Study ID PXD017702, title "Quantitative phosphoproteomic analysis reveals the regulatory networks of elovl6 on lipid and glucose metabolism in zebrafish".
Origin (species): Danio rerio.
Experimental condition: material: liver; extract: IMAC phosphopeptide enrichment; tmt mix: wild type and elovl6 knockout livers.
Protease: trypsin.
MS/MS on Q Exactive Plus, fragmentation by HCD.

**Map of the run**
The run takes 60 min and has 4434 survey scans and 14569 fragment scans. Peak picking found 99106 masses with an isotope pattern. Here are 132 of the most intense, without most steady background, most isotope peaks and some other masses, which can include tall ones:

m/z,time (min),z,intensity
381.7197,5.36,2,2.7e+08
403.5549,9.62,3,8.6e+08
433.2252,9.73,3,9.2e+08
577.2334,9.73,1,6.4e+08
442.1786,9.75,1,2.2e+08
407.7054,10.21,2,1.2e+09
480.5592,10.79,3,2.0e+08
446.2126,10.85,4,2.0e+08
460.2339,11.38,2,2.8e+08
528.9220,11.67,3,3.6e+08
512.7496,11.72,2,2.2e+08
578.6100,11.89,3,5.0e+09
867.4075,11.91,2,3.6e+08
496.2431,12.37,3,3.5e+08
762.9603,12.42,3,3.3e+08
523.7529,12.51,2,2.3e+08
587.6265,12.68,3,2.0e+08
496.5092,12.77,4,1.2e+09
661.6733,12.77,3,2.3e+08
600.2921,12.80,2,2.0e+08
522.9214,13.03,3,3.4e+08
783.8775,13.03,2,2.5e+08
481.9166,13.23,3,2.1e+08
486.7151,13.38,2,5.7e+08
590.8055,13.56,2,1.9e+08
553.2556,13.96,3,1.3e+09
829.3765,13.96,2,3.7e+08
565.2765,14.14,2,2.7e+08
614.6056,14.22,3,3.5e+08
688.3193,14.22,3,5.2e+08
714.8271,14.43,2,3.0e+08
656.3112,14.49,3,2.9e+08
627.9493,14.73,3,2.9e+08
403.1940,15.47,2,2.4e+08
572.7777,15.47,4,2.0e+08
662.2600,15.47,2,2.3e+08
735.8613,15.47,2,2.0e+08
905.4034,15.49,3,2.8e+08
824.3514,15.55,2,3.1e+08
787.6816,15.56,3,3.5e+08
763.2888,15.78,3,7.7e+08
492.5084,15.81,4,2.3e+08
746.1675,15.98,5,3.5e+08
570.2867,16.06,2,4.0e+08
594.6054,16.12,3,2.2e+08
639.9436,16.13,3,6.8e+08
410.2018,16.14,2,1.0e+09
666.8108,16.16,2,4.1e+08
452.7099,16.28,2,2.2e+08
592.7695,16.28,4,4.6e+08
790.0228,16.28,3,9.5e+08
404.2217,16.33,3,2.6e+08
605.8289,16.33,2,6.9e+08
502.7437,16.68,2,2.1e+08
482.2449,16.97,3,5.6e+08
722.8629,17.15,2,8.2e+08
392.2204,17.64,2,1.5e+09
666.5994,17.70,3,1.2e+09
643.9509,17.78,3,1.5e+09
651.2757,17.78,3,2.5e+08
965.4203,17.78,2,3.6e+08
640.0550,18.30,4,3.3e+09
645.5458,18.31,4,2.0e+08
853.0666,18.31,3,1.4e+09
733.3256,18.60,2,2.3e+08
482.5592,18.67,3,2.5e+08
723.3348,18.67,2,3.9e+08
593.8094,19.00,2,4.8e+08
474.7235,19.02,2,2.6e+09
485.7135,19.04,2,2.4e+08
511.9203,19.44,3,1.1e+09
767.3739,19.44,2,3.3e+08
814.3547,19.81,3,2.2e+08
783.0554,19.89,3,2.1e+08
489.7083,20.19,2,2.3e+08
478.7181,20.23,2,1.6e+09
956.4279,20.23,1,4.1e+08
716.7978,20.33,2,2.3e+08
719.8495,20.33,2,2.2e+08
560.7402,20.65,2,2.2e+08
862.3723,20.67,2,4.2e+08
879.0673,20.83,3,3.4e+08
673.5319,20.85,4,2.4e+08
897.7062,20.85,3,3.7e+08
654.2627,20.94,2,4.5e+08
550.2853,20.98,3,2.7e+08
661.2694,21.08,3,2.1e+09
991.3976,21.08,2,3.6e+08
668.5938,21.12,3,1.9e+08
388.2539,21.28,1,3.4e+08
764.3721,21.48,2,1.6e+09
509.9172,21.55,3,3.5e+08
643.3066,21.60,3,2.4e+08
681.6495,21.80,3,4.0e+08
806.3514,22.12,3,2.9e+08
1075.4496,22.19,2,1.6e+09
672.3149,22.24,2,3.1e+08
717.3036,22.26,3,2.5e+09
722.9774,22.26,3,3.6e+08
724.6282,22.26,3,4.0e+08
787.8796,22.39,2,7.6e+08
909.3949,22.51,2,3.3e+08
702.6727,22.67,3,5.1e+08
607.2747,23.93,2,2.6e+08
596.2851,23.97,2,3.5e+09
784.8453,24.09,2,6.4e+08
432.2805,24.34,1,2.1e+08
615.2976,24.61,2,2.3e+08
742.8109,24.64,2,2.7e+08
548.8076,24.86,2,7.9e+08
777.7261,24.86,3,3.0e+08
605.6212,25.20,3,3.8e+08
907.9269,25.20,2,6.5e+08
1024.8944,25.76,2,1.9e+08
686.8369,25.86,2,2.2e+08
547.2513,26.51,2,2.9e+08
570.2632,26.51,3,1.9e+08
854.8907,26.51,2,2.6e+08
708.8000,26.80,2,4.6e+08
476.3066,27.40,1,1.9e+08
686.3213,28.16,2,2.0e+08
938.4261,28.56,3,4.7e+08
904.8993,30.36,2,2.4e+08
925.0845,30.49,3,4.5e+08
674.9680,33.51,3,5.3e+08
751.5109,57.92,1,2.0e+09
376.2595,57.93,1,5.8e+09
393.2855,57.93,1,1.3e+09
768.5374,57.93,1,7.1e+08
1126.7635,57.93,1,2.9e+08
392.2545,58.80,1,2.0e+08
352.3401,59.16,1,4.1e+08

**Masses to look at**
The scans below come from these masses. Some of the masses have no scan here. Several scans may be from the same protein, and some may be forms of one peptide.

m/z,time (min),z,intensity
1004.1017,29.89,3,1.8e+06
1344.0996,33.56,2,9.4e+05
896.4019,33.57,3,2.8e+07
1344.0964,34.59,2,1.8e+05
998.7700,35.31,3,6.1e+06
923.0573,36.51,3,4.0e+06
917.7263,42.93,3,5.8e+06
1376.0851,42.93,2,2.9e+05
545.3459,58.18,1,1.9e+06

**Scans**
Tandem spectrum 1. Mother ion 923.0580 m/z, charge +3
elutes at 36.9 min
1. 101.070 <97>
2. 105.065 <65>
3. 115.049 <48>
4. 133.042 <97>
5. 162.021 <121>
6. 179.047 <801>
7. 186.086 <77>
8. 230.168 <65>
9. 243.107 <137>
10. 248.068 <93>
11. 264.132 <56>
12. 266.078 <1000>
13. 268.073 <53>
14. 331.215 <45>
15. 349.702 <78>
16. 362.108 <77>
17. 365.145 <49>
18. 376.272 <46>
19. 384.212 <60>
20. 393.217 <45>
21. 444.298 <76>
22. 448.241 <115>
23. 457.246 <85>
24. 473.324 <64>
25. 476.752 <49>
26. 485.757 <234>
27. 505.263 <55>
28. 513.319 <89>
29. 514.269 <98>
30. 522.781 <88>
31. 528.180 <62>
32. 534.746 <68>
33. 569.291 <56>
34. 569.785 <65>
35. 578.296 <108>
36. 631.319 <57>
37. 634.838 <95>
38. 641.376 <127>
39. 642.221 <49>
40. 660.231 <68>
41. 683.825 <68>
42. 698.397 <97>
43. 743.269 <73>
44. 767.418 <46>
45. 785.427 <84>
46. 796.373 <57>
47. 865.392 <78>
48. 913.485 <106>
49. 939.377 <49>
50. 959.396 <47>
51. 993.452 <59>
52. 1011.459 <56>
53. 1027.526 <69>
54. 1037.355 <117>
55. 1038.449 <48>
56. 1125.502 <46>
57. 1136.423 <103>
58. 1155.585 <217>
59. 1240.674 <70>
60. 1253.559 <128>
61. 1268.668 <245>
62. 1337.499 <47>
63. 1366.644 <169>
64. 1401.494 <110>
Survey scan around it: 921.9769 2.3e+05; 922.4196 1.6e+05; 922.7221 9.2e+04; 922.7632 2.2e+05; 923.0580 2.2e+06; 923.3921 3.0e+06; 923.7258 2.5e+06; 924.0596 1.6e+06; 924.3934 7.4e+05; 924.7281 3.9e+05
Shortlist:
#1 (tmt)-TLS(ph)QGSQGGQLPPS(ph)PSNTM(ox)EVSC(cam) | moderate, 75%
#2 (tmt)-TLS(ph)QGSQGGQLPPSPS(ph)NTM(ox)EVSC(cam) | very low, 15%
#3 (tmt)-TLS(ph)QGSQGGQLPPSPSNT(ph)M(ox)EVSC(cam) | very low, 5%
Protein: Protein NDRG2 (ndrg2, Q5PR98)
Ion assignments for the leading candidate:
- 266.078: y2
- 179.047: y1
- 1268.668: b11-H3PO4
- 1155.585: b10-H3PO4
- 1366.644: b11
- 243.107: QGG internal
- 1253.559: b10
- 641.376: b4-H3PO4
- 1401.494: y12
- 913.485: b7-H3PO4
- 133.042: imm. C(cam)
- 101.070: imm. Q
- 698.397: b5-H3PO4
- 248.068: y2-H2O
- 513.319: b3-H3PO4
- 785.427: b6-H3PO4
- 865.392: b6-H2O
- 362.108: PPS(ph) internal
- 186.086: QG internal
- 444.298: b2
- 1027.526: b9-H3PO4
- 660.231: PPS(ph)PSN internal
- 230.168: intact tag
- 993.452: b7-H2O
- 796.373: b5
- 1011.459: b7
- 365.145: y3
- 115.049: GG internal
- 1337.499: y12-CH4SO
- 1125.502: b9
- 331.215: b1

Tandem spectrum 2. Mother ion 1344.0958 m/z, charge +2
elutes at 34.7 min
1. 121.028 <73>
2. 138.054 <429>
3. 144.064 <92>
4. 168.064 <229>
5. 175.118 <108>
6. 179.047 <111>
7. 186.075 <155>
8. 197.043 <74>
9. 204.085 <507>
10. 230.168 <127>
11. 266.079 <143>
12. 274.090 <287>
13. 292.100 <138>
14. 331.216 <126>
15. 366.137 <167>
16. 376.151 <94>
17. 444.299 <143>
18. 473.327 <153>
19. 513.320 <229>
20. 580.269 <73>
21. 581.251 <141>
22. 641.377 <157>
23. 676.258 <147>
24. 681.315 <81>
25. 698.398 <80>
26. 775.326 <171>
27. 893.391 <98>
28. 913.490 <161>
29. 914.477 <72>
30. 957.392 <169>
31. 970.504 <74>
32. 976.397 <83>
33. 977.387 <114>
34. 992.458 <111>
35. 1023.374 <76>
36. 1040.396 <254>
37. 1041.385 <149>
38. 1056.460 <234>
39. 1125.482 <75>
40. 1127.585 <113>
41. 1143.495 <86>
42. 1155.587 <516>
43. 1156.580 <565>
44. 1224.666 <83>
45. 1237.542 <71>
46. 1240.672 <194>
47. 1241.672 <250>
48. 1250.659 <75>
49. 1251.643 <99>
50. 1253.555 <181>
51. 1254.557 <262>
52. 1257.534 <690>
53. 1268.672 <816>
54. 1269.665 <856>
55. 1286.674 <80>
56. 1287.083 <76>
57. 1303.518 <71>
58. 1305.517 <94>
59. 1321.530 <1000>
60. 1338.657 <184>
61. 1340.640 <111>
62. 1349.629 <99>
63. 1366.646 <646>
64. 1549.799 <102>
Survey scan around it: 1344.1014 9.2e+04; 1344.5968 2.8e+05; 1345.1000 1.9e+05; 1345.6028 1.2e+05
Shortlist:
#1 (tmt)-TLS(ph)QGSQGGQLPPSPSNTM(ox)EVSC(cam) | moderate, 70%
#2 (tmt)-TLSQGS(ph)QGGQLPPSPSNTM(ox)EVSC(cam) | very low, 30%
Protein: Protein NDRG2 (ndrg2, Q5PR98)
Ion assignments for the leading candidate:
- 1321.530: y12
- 1269.665: b11-H3PO4 isotope
- 1268.672: b11-H3PO4
- 1257.534: y12-CH4SO
- 1366.646: b11
- 1156.580: b10-H3PO4 isotope
- 1155.587: b10-H3PO4
- 1254.557: b10 isotope
- 1040.396: y9
- 513.320: b3-H3PO4
- 1338.657: a11
- 1253.555: b10
- 913.490: b7-H3PO4
- 641.377: b4-H3PO4
- 676.258: PSNTM(ox)E internal
- 266.079: y2
- 444.299: b2
- 230.168: intact tag
- 331.216: b1
- 179.047: y1
- 1549.799: b14-H3PO4
- 1349.629: b11-NH3
- 376.151: M(ox)EV internal
- 976.397: y9-CH4SO
- 698.398: b5-H3PO4
- 1023.374: y9-NH3
- 970.504: b8-H3PO4
- 580.269: PPSPSN internal
- 1303.518: y12-H2O

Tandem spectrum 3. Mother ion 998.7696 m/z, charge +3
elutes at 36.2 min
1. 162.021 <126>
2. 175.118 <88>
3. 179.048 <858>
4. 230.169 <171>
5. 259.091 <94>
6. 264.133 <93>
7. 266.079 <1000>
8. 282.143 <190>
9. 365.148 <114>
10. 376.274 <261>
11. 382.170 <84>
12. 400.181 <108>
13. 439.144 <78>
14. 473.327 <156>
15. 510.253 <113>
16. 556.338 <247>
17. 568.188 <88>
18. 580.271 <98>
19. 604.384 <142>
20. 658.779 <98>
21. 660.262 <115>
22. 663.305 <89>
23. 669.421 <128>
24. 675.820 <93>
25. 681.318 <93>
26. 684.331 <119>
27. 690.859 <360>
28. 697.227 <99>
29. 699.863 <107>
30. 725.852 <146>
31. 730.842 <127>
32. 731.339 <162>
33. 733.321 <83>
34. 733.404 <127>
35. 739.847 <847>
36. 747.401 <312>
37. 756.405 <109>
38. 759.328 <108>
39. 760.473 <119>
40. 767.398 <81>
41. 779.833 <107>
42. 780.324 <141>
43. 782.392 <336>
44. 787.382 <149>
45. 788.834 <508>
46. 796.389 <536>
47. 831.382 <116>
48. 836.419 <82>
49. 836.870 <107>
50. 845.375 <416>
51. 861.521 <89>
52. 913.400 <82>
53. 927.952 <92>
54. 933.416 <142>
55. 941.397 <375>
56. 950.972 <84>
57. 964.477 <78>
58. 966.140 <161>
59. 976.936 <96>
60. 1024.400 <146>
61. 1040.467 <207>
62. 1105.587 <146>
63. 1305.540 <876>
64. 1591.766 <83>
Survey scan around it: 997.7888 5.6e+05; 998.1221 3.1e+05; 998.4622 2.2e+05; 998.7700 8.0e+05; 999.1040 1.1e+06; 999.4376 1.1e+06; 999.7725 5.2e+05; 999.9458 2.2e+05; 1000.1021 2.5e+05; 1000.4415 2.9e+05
Shortlist:
#1 (tmt)-S(ph)RTLS(ph)QGSQGGQLPPSPSNTMEVSC(cam) | moderate, 65%
#2 (tmt)-SRT(ph)LS(ph)QGSQGGQLPPSPSNTMEVSC(cam) | very low, 15%
#3 (tmt)-S(ph)RTLSQGS(ph)QGGQLPPSPSNTMEVSC(cam) | very low, 5%
Protein: Protein NDRG2 (ndrg2, Q5PR98)
Ion assignments for the leading candidate:
- 266.079: y2
- 1305.540: y12
- 179.048: y1
- 739.847: b12-H3PO4 2+
- 796.389: b13-H3PO4 2+
- 788.834: b12 2+
- 845.375: b13 2+
- 556.338: b3-H3PO4
- 282.143: PPS internal
- 230.169: intact tag
- 1024.400: y9
- 933.416: b15-H2O 2+
- 780.324: b12-NH3 2+
- 669.421: b4-H3PO4
- 660.262: PSNTME internal
- 365.148: y3
- 400.181: PSNT internal
- 779.833: b12-H2O 2+
- 836.870: b13-NH3 2+
- 658.779: b9-H2O 2+
- 580.271: PPSPSN internal
- 976.936: b16-H2O 2+
- 264.133: PPS-H2O internal
- 675.820: b11-H3PO4 2+
- 1591.766: b13-H3PO4
- 836.419: b5-H3PO4
- 767.398: b4
- 964.477: b6-H3PO4

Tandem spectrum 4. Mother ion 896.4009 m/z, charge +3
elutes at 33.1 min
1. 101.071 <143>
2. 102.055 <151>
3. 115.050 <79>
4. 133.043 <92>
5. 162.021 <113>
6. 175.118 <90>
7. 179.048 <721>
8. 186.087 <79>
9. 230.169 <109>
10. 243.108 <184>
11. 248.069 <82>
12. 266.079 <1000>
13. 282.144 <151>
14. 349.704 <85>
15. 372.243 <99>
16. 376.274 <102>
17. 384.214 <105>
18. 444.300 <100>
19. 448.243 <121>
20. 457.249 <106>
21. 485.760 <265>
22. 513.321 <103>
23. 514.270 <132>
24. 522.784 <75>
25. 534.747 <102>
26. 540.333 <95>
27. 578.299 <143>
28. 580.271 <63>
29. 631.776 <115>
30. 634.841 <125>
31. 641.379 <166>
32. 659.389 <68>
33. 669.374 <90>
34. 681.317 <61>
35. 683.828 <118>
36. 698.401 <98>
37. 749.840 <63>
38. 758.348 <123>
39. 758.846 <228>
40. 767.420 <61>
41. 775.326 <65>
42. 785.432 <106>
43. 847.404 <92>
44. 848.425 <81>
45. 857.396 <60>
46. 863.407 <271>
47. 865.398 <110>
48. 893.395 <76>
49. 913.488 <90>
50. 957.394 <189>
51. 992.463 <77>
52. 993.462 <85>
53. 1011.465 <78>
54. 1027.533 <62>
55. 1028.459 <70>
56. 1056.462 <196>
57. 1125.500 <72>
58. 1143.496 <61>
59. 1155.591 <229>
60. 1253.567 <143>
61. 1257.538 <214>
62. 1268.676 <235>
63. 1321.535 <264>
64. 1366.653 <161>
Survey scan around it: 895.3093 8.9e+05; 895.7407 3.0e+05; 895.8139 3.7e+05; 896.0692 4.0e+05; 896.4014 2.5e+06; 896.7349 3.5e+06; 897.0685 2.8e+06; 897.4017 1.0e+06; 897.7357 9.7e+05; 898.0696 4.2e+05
Shortlist:
#1 (tmt)-TLS(ph)QGSQGGQLPPSPSNTM(ox)EVSC(cam) | high, 85%
#2 (tmt)-TLSQGS(ph)QGGQLPPSPSNTM(ox)EVSC(cam) | very low, 10%
Protein: Protein NDRG2 (ndrg2, Q5PR98)
Ion assignments for the leading candidate:
- 266.079: y2
- 179.048: y1
- 1321.535: y12
- 1268.676: b11-H3PO4
- 1155.591: b10-H3PO4
- 1257.538: y12-CH4SO
- 243.108: QGG internal
- 641.379: b4-H3PO4
- 1366.653: b11
- 282.144: PPS internal
- 102.055: imm. E
- 1253.567: b10
- 101.071: imm. Q
- 865.398: b6-H2O
- 230.169: intact tag
- 785.432: b6-H3PO4
- 513.321: b3-H3PO4
- 444.300: b2
- 698.401: b5-H3PO4
- 133.043: imm. C(cam)
- 913.488: b7-H3PO4
- 993.462: b7-H2O
- 248.069: y2-H2O
- 186.087: QG internal
- 115.050: GG internal
- 1011.465: b7
- 1125.500: b9
- 580.271: PPSPSN internal
- 1027.533: b9-H3PO4

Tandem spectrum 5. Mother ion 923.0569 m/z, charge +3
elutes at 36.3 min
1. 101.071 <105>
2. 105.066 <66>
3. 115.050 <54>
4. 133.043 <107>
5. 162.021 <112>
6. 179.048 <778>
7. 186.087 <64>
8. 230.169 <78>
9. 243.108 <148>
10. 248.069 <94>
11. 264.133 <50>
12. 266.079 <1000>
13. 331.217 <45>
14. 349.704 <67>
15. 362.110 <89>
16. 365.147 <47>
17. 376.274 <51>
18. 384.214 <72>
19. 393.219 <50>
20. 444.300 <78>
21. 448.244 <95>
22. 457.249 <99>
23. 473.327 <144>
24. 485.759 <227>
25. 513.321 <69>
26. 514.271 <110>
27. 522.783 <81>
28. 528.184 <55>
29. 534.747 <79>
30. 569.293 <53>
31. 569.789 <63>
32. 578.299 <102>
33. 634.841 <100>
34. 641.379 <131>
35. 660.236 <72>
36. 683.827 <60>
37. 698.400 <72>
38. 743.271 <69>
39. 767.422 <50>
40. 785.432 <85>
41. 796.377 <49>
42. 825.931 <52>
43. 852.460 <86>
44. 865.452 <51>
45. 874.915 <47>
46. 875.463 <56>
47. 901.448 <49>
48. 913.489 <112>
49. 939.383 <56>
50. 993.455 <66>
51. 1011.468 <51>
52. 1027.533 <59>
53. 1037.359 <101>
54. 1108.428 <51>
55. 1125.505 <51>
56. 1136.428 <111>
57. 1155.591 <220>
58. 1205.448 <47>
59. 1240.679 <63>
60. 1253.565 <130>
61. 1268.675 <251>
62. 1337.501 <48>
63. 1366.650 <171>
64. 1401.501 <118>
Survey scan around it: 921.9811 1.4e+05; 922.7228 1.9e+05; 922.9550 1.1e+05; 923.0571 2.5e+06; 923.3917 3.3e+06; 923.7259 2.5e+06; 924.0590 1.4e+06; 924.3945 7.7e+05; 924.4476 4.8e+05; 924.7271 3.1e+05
Compared with scan 4, this peptide measures about 79.97 Da heavier. Shared peaks include that scan's b2, b7, b9, b10, b11, y1 and y2. Shifted by that mass: scan 4's y12 to 1401.501.
Shortlist:
#1 (tmt)-TLS(ph)QGSQGGQLPPS(ph)PSNTM(ox)EVSC(cam) | moderate, 75%
#2 (tmt)-TLS(ph)QGSQGGQLPPSPS(ph)NTM(ox)EVSC(cam) | very low, 15%
#3 (tmt)-TLS(ph)QGSQGGQLPPSPSNT(ph)M(ox)EVSC(cam) | very low, 5%
Protein: Protein NDRG2 (ndrg2, Q5PR98)
Ion assignments for the leading candidate:
- 266.079: y2
- 179.048: y1
- 1268.675: b11-H3PO4
- 1155.591: b10-H3PO4
- 1366.650: b11
- 243.108: QGG internal
- 641.379: b4-H3PO4
- 1253.565: b10
- 1401.501: y12
- 913.489: b7-H3PO4
- 133.043: imm. C(cam)
- 101.071: imm. Q
- 248.069: y2-H2O
- 362.110: PPS(ph) internal
- 785.432: b6-H3PO4
- 444.300: b2
- 230.169: intact tag
- 660.236: PPS(ph)PSN internal
- 698.400: b5-H3PO4
- 513.321: b3-H3PO4
- 993.455: b7-H2O
- 186.087: QG internal
- 1027.533: b9-H3PO4
- 115.050: GG internal
- 1011.468: b7
- 1125.505: b9
- 796.377: b5
- 1337.501: y12-CH4SO
- 365.147: y3
- 331.217: b1

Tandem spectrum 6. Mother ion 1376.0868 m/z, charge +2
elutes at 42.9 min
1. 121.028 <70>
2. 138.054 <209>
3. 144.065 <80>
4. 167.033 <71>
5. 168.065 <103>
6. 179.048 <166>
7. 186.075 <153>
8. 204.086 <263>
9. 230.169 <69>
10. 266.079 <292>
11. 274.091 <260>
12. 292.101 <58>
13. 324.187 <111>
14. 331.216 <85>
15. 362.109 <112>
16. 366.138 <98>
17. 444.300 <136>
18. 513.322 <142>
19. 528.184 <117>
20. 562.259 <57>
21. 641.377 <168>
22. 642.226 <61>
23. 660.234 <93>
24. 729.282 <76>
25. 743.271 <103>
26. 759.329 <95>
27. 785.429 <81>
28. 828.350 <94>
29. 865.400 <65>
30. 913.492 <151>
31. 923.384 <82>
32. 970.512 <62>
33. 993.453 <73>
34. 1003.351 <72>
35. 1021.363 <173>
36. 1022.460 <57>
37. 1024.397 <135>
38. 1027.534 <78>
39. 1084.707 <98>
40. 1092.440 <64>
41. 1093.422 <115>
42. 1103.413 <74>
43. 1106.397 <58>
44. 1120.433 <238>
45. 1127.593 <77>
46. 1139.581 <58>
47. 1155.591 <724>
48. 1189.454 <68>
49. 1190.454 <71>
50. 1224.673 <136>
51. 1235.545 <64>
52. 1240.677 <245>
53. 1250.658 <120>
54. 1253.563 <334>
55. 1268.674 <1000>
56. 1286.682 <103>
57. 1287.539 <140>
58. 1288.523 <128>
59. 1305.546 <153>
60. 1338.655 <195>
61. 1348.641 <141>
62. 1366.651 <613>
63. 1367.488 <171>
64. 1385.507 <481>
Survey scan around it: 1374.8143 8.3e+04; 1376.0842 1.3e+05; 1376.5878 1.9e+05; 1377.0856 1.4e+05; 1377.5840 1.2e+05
Compared with scan 4, this peptide measures about 63.98 Da heavier. Recurring here: that scan's b2, b10, b11, y1 and y2. Moved by the same mass: scan 4's y12 to 1385.507.
Shortlist:
#1 (tmt)-TLS(ph)QGSQGGQLPPS(ph)PSNTMEVSC(cam) | high, 95%
Protein: Protein NDRG2 (ndrg2, Q5PR98)
Ion assignments:
- 1268.674: b11-H3PO4
- 1155.591: b10-H3PO4
- 1366.651: b11
- 1385.507: y12
- 1253.563: b10
- 266.079: y2
- 1338.655: a11
- 1367.488: y12-H2O
- 641.377: b4-H3PO4
- 179.048: y1
- 913.492: b7-H3PO4
- 513.322: b3-H3PO4
- 1348.641: b11-H2O
- 1287.539: y12-H3PO4
- 444.300: b2
- 1024.397: y9
- 1093.422: y10-H3PO4
- 362.109: PPS(ph) internal
- 660.234: PPS(ph)PSN internal
- 331.216: b1
- 785.429: b6-H3PO4
- 1027.534: b9-H3PO4
- 993.453: b7-H2O
- 230.169: intact tag
- 865.400: b6-H2O
- 970.512: b8-H3PO4

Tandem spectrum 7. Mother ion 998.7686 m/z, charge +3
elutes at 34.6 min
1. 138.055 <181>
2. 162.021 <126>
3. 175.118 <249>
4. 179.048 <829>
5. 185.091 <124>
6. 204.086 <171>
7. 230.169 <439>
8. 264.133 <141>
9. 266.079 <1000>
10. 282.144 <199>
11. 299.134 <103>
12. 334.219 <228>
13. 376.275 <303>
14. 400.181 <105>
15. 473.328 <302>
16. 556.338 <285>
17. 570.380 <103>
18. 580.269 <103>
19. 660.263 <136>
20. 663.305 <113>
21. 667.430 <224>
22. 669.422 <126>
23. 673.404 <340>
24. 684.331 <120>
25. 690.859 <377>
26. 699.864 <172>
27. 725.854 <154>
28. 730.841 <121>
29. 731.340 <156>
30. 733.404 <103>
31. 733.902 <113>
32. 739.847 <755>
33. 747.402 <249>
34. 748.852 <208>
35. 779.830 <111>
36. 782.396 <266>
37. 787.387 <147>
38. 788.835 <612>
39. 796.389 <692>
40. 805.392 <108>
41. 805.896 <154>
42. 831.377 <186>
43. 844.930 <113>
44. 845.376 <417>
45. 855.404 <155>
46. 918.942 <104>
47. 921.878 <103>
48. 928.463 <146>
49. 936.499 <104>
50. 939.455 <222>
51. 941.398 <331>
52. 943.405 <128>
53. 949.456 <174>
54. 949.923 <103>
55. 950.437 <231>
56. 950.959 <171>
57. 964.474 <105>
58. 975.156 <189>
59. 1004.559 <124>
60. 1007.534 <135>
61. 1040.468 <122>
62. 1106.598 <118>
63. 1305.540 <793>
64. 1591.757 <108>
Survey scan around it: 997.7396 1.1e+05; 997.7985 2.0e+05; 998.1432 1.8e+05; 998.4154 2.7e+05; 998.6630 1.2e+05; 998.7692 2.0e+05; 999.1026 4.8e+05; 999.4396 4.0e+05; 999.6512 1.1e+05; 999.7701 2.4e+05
Shortlist:
#1 (tmt)-S(ph)RTLS(ph)QGSQGGQLPPSPSNTMEVSC(cam) | low, 45%
#2 (tmt)-SRT(ph)LS(ph)QGSQGGQLPPSPSNTMEVSC(cam) | very low, 20%
#3 (tmt)-S(ph)RTLSQGS(ph)QGGQLPPSPSNTMEVSC(cam) | very low, 15%
#4 (tmt)-SRT(ph)LSQGS(ph)QGGQLPPSPSNTMEVSC(cam) | very low, 5%
Protein: Protein NDRG2 (ndrg2, Q5PR98)
Ion assignments for the leading candidate:
- 266.079: y2
- 179.048: y1
- 1305.540: y12
- 739.847: b12-H3PO4 2+
- 796.389: b13-H3PO4 2+
- 788.835: b12 2+
- 230.169: intact tag
- 845.376: b13 2+
- 556.338: b3-H3PO4
- 282.144: PPS internal
- 264.133: PPS-H2O internal
- 660.263: PSNTME internal
- 669.422: b4-H3PO4
- 779.830: b12-H2O 2+
- 400.181: PSNT internal
- 964.474: b6-H3PO4
- 580.269: PPSPSN internal
- 299.134: PSN internal

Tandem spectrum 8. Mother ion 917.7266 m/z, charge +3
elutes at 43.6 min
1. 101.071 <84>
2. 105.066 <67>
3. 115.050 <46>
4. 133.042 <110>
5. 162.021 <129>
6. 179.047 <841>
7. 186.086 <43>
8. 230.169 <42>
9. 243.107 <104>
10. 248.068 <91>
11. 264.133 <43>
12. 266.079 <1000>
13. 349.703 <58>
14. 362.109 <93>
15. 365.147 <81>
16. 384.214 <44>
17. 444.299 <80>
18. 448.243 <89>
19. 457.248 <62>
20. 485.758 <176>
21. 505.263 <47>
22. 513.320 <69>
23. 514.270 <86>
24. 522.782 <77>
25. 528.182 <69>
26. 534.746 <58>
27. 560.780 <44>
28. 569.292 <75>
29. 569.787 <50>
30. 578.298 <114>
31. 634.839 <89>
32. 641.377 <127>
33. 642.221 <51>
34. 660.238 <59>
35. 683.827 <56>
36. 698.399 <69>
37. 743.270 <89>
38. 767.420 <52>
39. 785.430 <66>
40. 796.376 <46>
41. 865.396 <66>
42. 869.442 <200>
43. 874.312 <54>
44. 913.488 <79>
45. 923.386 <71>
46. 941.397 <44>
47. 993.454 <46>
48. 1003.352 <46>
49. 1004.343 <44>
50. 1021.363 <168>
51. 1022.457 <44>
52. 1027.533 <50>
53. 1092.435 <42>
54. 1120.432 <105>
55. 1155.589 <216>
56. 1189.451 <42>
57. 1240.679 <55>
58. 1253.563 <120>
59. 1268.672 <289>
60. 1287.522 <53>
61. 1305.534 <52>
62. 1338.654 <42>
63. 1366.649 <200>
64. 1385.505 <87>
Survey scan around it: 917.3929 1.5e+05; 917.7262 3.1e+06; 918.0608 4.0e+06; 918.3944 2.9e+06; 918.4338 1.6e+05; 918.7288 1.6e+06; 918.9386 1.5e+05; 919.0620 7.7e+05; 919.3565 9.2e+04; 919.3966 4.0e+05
Same neutral mass as scan 6, in a different charge state. Shared peaks include that scan's b2, b10, b11, y1, y2 and y12.
Shortlist:
#1 (tmt)-TLS(ph)QGSQGGQLPPS(ph)PSNTMEVSC(cam) | moderate, 75%
#2 (tmt)-TLS(ph)QGSQGGQLPPSPS(ph)NTMEVSC(cam) | very low, 15%
#3 (tmt)-TLS(ph)QGSQGGQLPPSPSNT(ph)MEVSC(cam) | very low, 5%
Protein: Protein NDRG2 (ndrg2, Q5PR98)
Ion assignments for the leading candidate:
- 266.079: y2
- 179.047: y1
- 1268.672: b11-H3PO4
- 1155.589: b10-H3PO4
- 1366.649: b11
- 641.377: b4-H3PO4
- 1253.563: b10
- 133.042: imm. C(cam)
- 243.107: QGG internal
- 362.109: PPS(ph) internal
- 248.068: y2-H2O
- 1385.505: y12
- 101.071: imm. Q
- 365.147: y3
- 444.299: b2
- 913.488: b7-H3PO4
- 698.399: b5-H3PO4
- 513.320: b3-H3PO4
- 785.430: b6-H3PO4
- 865.396: b6-H2O
- 660.238: PPS(ph)PSN internal
- 1287.522: y12-H3PO4
- 1027.533: b9-H3PO4
- 993.454: b7-H2O
- 796.376: b5
- 115.050: GG internal
- 186.086: QG internal
- 230.169: intact tag
- 1338.654: a11

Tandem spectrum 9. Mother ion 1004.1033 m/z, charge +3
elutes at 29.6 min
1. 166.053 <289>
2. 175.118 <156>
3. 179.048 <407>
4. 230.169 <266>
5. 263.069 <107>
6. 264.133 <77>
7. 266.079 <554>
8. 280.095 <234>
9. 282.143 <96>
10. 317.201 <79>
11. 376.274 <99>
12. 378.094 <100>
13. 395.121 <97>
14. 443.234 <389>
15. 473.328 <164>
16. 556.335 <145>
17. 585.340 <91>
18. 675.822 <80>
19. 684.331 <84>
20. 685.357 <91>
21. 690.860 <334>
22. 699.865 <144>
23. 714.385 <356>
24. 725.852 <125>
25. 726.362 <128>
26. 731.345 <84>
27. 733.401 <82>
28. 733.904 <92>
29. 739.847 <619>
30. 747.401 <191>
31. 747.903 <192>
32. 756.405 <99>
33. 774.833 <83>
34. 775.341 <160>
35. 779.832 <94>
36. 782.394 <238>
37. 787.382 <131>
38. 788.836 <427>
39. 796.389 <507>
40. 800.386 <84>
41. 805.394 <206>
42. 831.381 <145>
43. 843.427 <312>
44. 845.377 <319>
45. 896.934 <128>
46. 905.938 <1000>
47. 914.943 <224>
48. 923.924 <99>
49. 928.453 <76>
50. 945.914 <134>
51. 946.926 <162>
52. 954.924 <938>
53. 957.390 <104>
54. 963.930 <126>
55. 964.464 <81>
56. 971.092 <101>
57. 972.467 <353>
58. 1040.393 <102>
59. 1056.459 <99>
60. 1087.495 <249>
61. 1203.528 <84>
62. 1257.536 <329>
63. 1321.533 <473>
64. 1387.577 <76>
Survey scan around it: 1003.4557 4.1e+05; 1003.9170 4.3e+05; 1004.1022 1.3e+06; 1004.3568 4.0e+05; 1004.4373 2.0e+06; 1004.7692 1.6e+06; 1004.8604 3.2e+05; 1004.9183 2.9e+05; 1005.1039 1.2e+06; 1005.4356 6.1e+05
Shortlist:
#1 (tmt)-SRT(ph)LS(ph)QGSQGGQLPPSPSNTM(ox)EVSC(cam) | very low, 35%
#2 (tmt)-SRTLS(ph)QGS(ph)QGGQLPPSPSNTM(ox)EVSC(cam) | very low, 30%
#3 (tmt)-SRT(ph)LSQGS(ph)QGGQLPPSPSNTM(ox)EVSC(cam) | very low, 15%
Protein: Protein NDRG2 (ndrg2, Q5PR98)
Ion assignments for the leading candidate:
- 739.847: b12-H3PO4 2+
- 266.079: y2
- 796.389: b13-H3PO4 2+
- 1321.533: y12
- 788.836: b12 2+
- 179.048: y1
- 1257.536: y12-CH4SO
- 845.377: b13 2+
- 230.169: intact tag
- 556.335: b3-H3PO4
- 1040.393: y9
- 282.143: PPS internal
- 779.832: b12-H2O 2+
- 675.822: b11-H3PO4 2+
- 317.201: b1
- 264.133: PPS-H2O internal

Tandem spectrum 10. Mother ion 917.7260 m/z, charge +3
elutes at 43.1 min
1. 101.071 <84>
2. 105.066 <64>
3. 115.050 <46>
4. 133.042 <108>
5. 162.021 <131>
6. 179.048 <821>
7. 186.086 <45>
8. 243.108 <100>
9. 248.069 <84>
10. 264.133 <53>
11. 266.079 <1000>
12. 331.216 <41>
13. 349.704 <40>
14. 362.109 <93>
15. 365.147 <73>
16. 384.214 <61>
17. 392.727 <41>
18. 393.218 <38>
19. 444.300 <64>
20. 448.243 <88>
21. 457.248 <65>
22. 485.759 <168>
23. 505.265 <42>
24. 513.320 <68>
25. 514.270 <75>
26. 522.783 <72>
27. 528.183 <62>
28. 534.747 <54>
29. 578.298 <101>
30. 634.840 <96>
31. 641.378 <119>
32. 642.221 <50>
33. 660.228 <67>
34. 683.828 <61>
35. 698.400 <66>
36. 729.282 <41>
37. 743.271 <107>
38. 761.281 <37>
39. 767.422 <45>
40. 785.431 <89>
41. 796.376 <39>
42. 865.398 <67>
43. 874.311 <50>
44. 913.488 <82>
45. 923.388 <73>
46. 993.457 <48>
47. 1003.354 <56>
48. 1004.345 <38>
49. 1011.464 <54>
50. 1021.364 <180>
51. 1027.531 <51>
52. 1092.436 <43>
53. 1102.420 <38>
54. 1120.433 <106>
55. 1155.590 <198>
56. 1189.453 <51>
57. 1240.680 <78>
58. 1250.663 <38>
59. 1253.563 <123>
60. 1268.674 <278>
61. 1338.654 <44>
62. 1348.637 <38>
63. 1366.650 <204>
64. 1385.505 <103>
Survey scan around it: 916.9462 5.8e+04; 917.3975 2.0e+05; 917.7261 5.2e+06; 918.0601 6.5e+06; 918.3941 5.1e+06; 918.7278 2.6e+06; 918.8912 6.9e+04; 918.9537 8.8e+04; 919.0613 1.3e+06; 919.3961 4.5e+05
The same neutral mass as scan 6, in a different charge state and at about the same time. The peaks in common include scan 6's b1, b2, b10, b11, y1, y2 and y12.
Shortlist:
#1 (tmt)-TLS(ph)QGSQGGQLPPS(ph)PSNTMEVSC(cam) | moderate, 70%
#2 (tmt)-TLS(ph)QGSQGGQLPPSPS(ph)NTMEVSC(cam) | very low, 15%
#3 (tmt)-TLS(ph)QGSQGGQLPPSPSNT(ph)MEVSC(cam) | very low, 10%
Protein: Protein NDRG2 (ndrg2, Q5PR98)
Ion assignments for the leading candidate:
- 266.079: y2
- 179.048: y1
- 1268.674: b11-H3PO4
- 1366.650: b11
- 1155.590: b10-H3PO4
- 1253.563: b10
- 641.378: b4-H3PO4
- 133.042: imm. C(cam)
- 1385.505: y12
- 243.108: QGG internal
- 362.109: PPS(ph) internal
- 785.431: b6-H3PO4
- 101.071: imm. Q
- 248.069: y2-H2O
- 913.488: b7-H3PO4
- 365.147: y3
- 513.320: b3-H3PO4
- 865.398: b6-H2O
- 698.400: b5-H3PO4
- 444.300: b2
- 1011.464: b7
- 1027.531: b9-H3PO4
- 993.457: b7-H2O
- 115.050: GG internal
- 186.086: QG internal
- 1338.654: a11
- 331.216: b1
- 796.376: b5
- 1348.637: b11-H2O

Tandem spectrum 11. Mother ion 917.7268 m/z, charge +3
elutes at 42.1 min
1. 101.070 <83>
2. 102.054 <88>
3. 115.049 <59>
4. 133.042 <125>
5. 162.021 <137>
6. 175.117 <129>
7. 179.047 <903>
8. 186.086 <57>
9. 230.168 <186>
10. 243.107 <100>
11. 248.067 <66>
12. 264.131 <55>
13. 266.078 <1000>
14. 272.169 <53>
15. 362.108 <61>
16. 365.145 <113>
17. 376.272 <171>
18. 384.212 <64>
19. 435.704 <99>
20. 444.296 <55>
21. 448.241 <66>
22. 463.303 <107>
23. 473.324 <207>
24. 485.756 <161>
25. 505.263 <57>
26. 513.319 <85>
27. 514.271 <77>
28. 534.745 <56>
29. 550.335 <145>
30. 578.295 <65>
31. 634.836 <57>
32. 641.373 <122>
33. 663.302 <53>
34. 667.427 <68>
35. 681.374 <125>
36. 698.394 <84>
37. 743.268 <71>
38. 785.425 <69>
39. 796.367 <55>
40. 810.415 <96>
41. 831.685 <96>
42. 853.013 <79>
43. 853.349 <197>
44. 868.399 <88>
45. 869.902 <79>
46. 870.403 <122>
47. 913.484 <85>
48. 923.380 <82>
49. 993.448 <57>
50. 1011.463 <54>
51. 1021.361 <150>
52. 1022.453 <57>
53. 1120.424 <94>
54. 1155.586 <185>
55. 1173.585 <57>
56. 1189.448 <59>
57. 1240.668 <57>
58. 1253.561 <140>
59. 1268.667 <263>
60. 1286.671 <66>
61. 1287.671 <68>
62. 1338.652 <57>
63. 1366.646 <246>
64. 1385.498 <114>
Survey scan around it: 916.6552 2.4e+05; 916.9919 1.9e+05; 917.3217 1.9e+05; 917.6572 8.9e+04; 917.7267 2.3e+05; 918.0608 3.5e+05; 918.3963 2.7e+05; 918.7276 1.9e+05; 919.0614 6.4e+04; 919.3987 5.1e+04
The same neutral mass as scan 6, at another charge. Recurring here: scan 6's b2, b10, b11, y1, y2 and y12.
Shortlist:
#1 (tmt)-TLS(ph)QGSQGGQLPPS(ph)PSNTMEVSC(cam) | moderate, 75%
#2 (tmt)-TLS(ph)QGSQGGQLPPSPS(ph)NTMEVSC(cam) | very low, 15%
#3 (tmt)-TLS(ph)QGSQGGQLPPSPSNT(ph)MEVSC(cam) | very low, 5%
Protein: Protein NDRG2 (ndrg2, Q5PR98)
Ion assignments for the leading candidate:
- 266.078: y2
- 179.047: y1
- 1268.667: b11-H3PO4
- 1366.646: b11
- 230.168: intact tag
- 1155.586: b10-H3PO4
- 1253.561: b10
- 133.042: imm. C(cam)
- 641.373: b4-H3PO4
- 1385.498: y12
- 365.145: y3
- 243.107: QGG internal
- 102.054: imm. E
- 913.484: b7-H3PO4
- 513.319: b3-H3PO4
- 698.394: b5-H3PO4
- 101.070: imm. Q
- 785.425: b6-H3PO4
- 248.067: y2-H2O
- 362.108: PPS(ph) internal
- 115.049: GG internal
- 993.448: b7-H2O
- 1338.652: a11
- 186.086: QG internal
- 796.367: b5
- 444.296: b2
- 1011.463: b7

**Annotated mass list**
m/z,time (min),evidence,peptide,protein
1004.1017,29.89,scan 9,(tmt)-SRT(ph)LS(ph)QGSQGGQLPPSPSNTM(ox)EVSC(cam) (site uncertain),ndrg2
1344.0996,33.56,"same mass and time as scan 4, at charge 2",(tmt)-TLS(ph)QGSQGGQLPPSPSNTM(ox)EVSC(cam) (site uncertain),ndrg2
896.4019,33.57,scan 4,(tmt)-TLS(ph)QGSQGGQLPPSPSNTM(ox)EVSC(cam) (site uncertain),ndrg2
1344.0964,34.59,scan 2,(tmt)-TLS(ph)QGSQGGQLPPSPSNTM(ox)EVSC(cam) (site uncertain),ndrg2
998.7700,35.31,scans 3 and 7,(tmt)-S(ph)RTLS(ph)QGSQGGQLPPSPSNTMEVSC(cam) (site uncertain),ndrg2
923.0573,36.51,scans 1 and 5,(tmt)-TLS(ph)QGSQGGQLPPS(ph)PSNTM(ox)EVSC(cam) (site uncertain),ndrg2
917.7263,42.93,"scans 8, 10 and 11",(tmt)-TLS(ph)QGSQGGQLPPS(ph)PSNTMEVSC(cam) (site uncertain),ndrg2
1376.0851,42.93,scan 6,(tmt)-TLS(ph)QGSQGGQLPPS(ph)PSNTMEVSC(cam),ndrg2
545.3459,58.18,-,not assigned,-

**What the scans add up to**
- Scans 1, 2, 3, 4, 5, 6, 7, 8, 9, 10 and 11: 2 peptides of Protein NDRG2 (ndrg2, Q5PR98). These scans cover residues 344-368 of its 368 residues.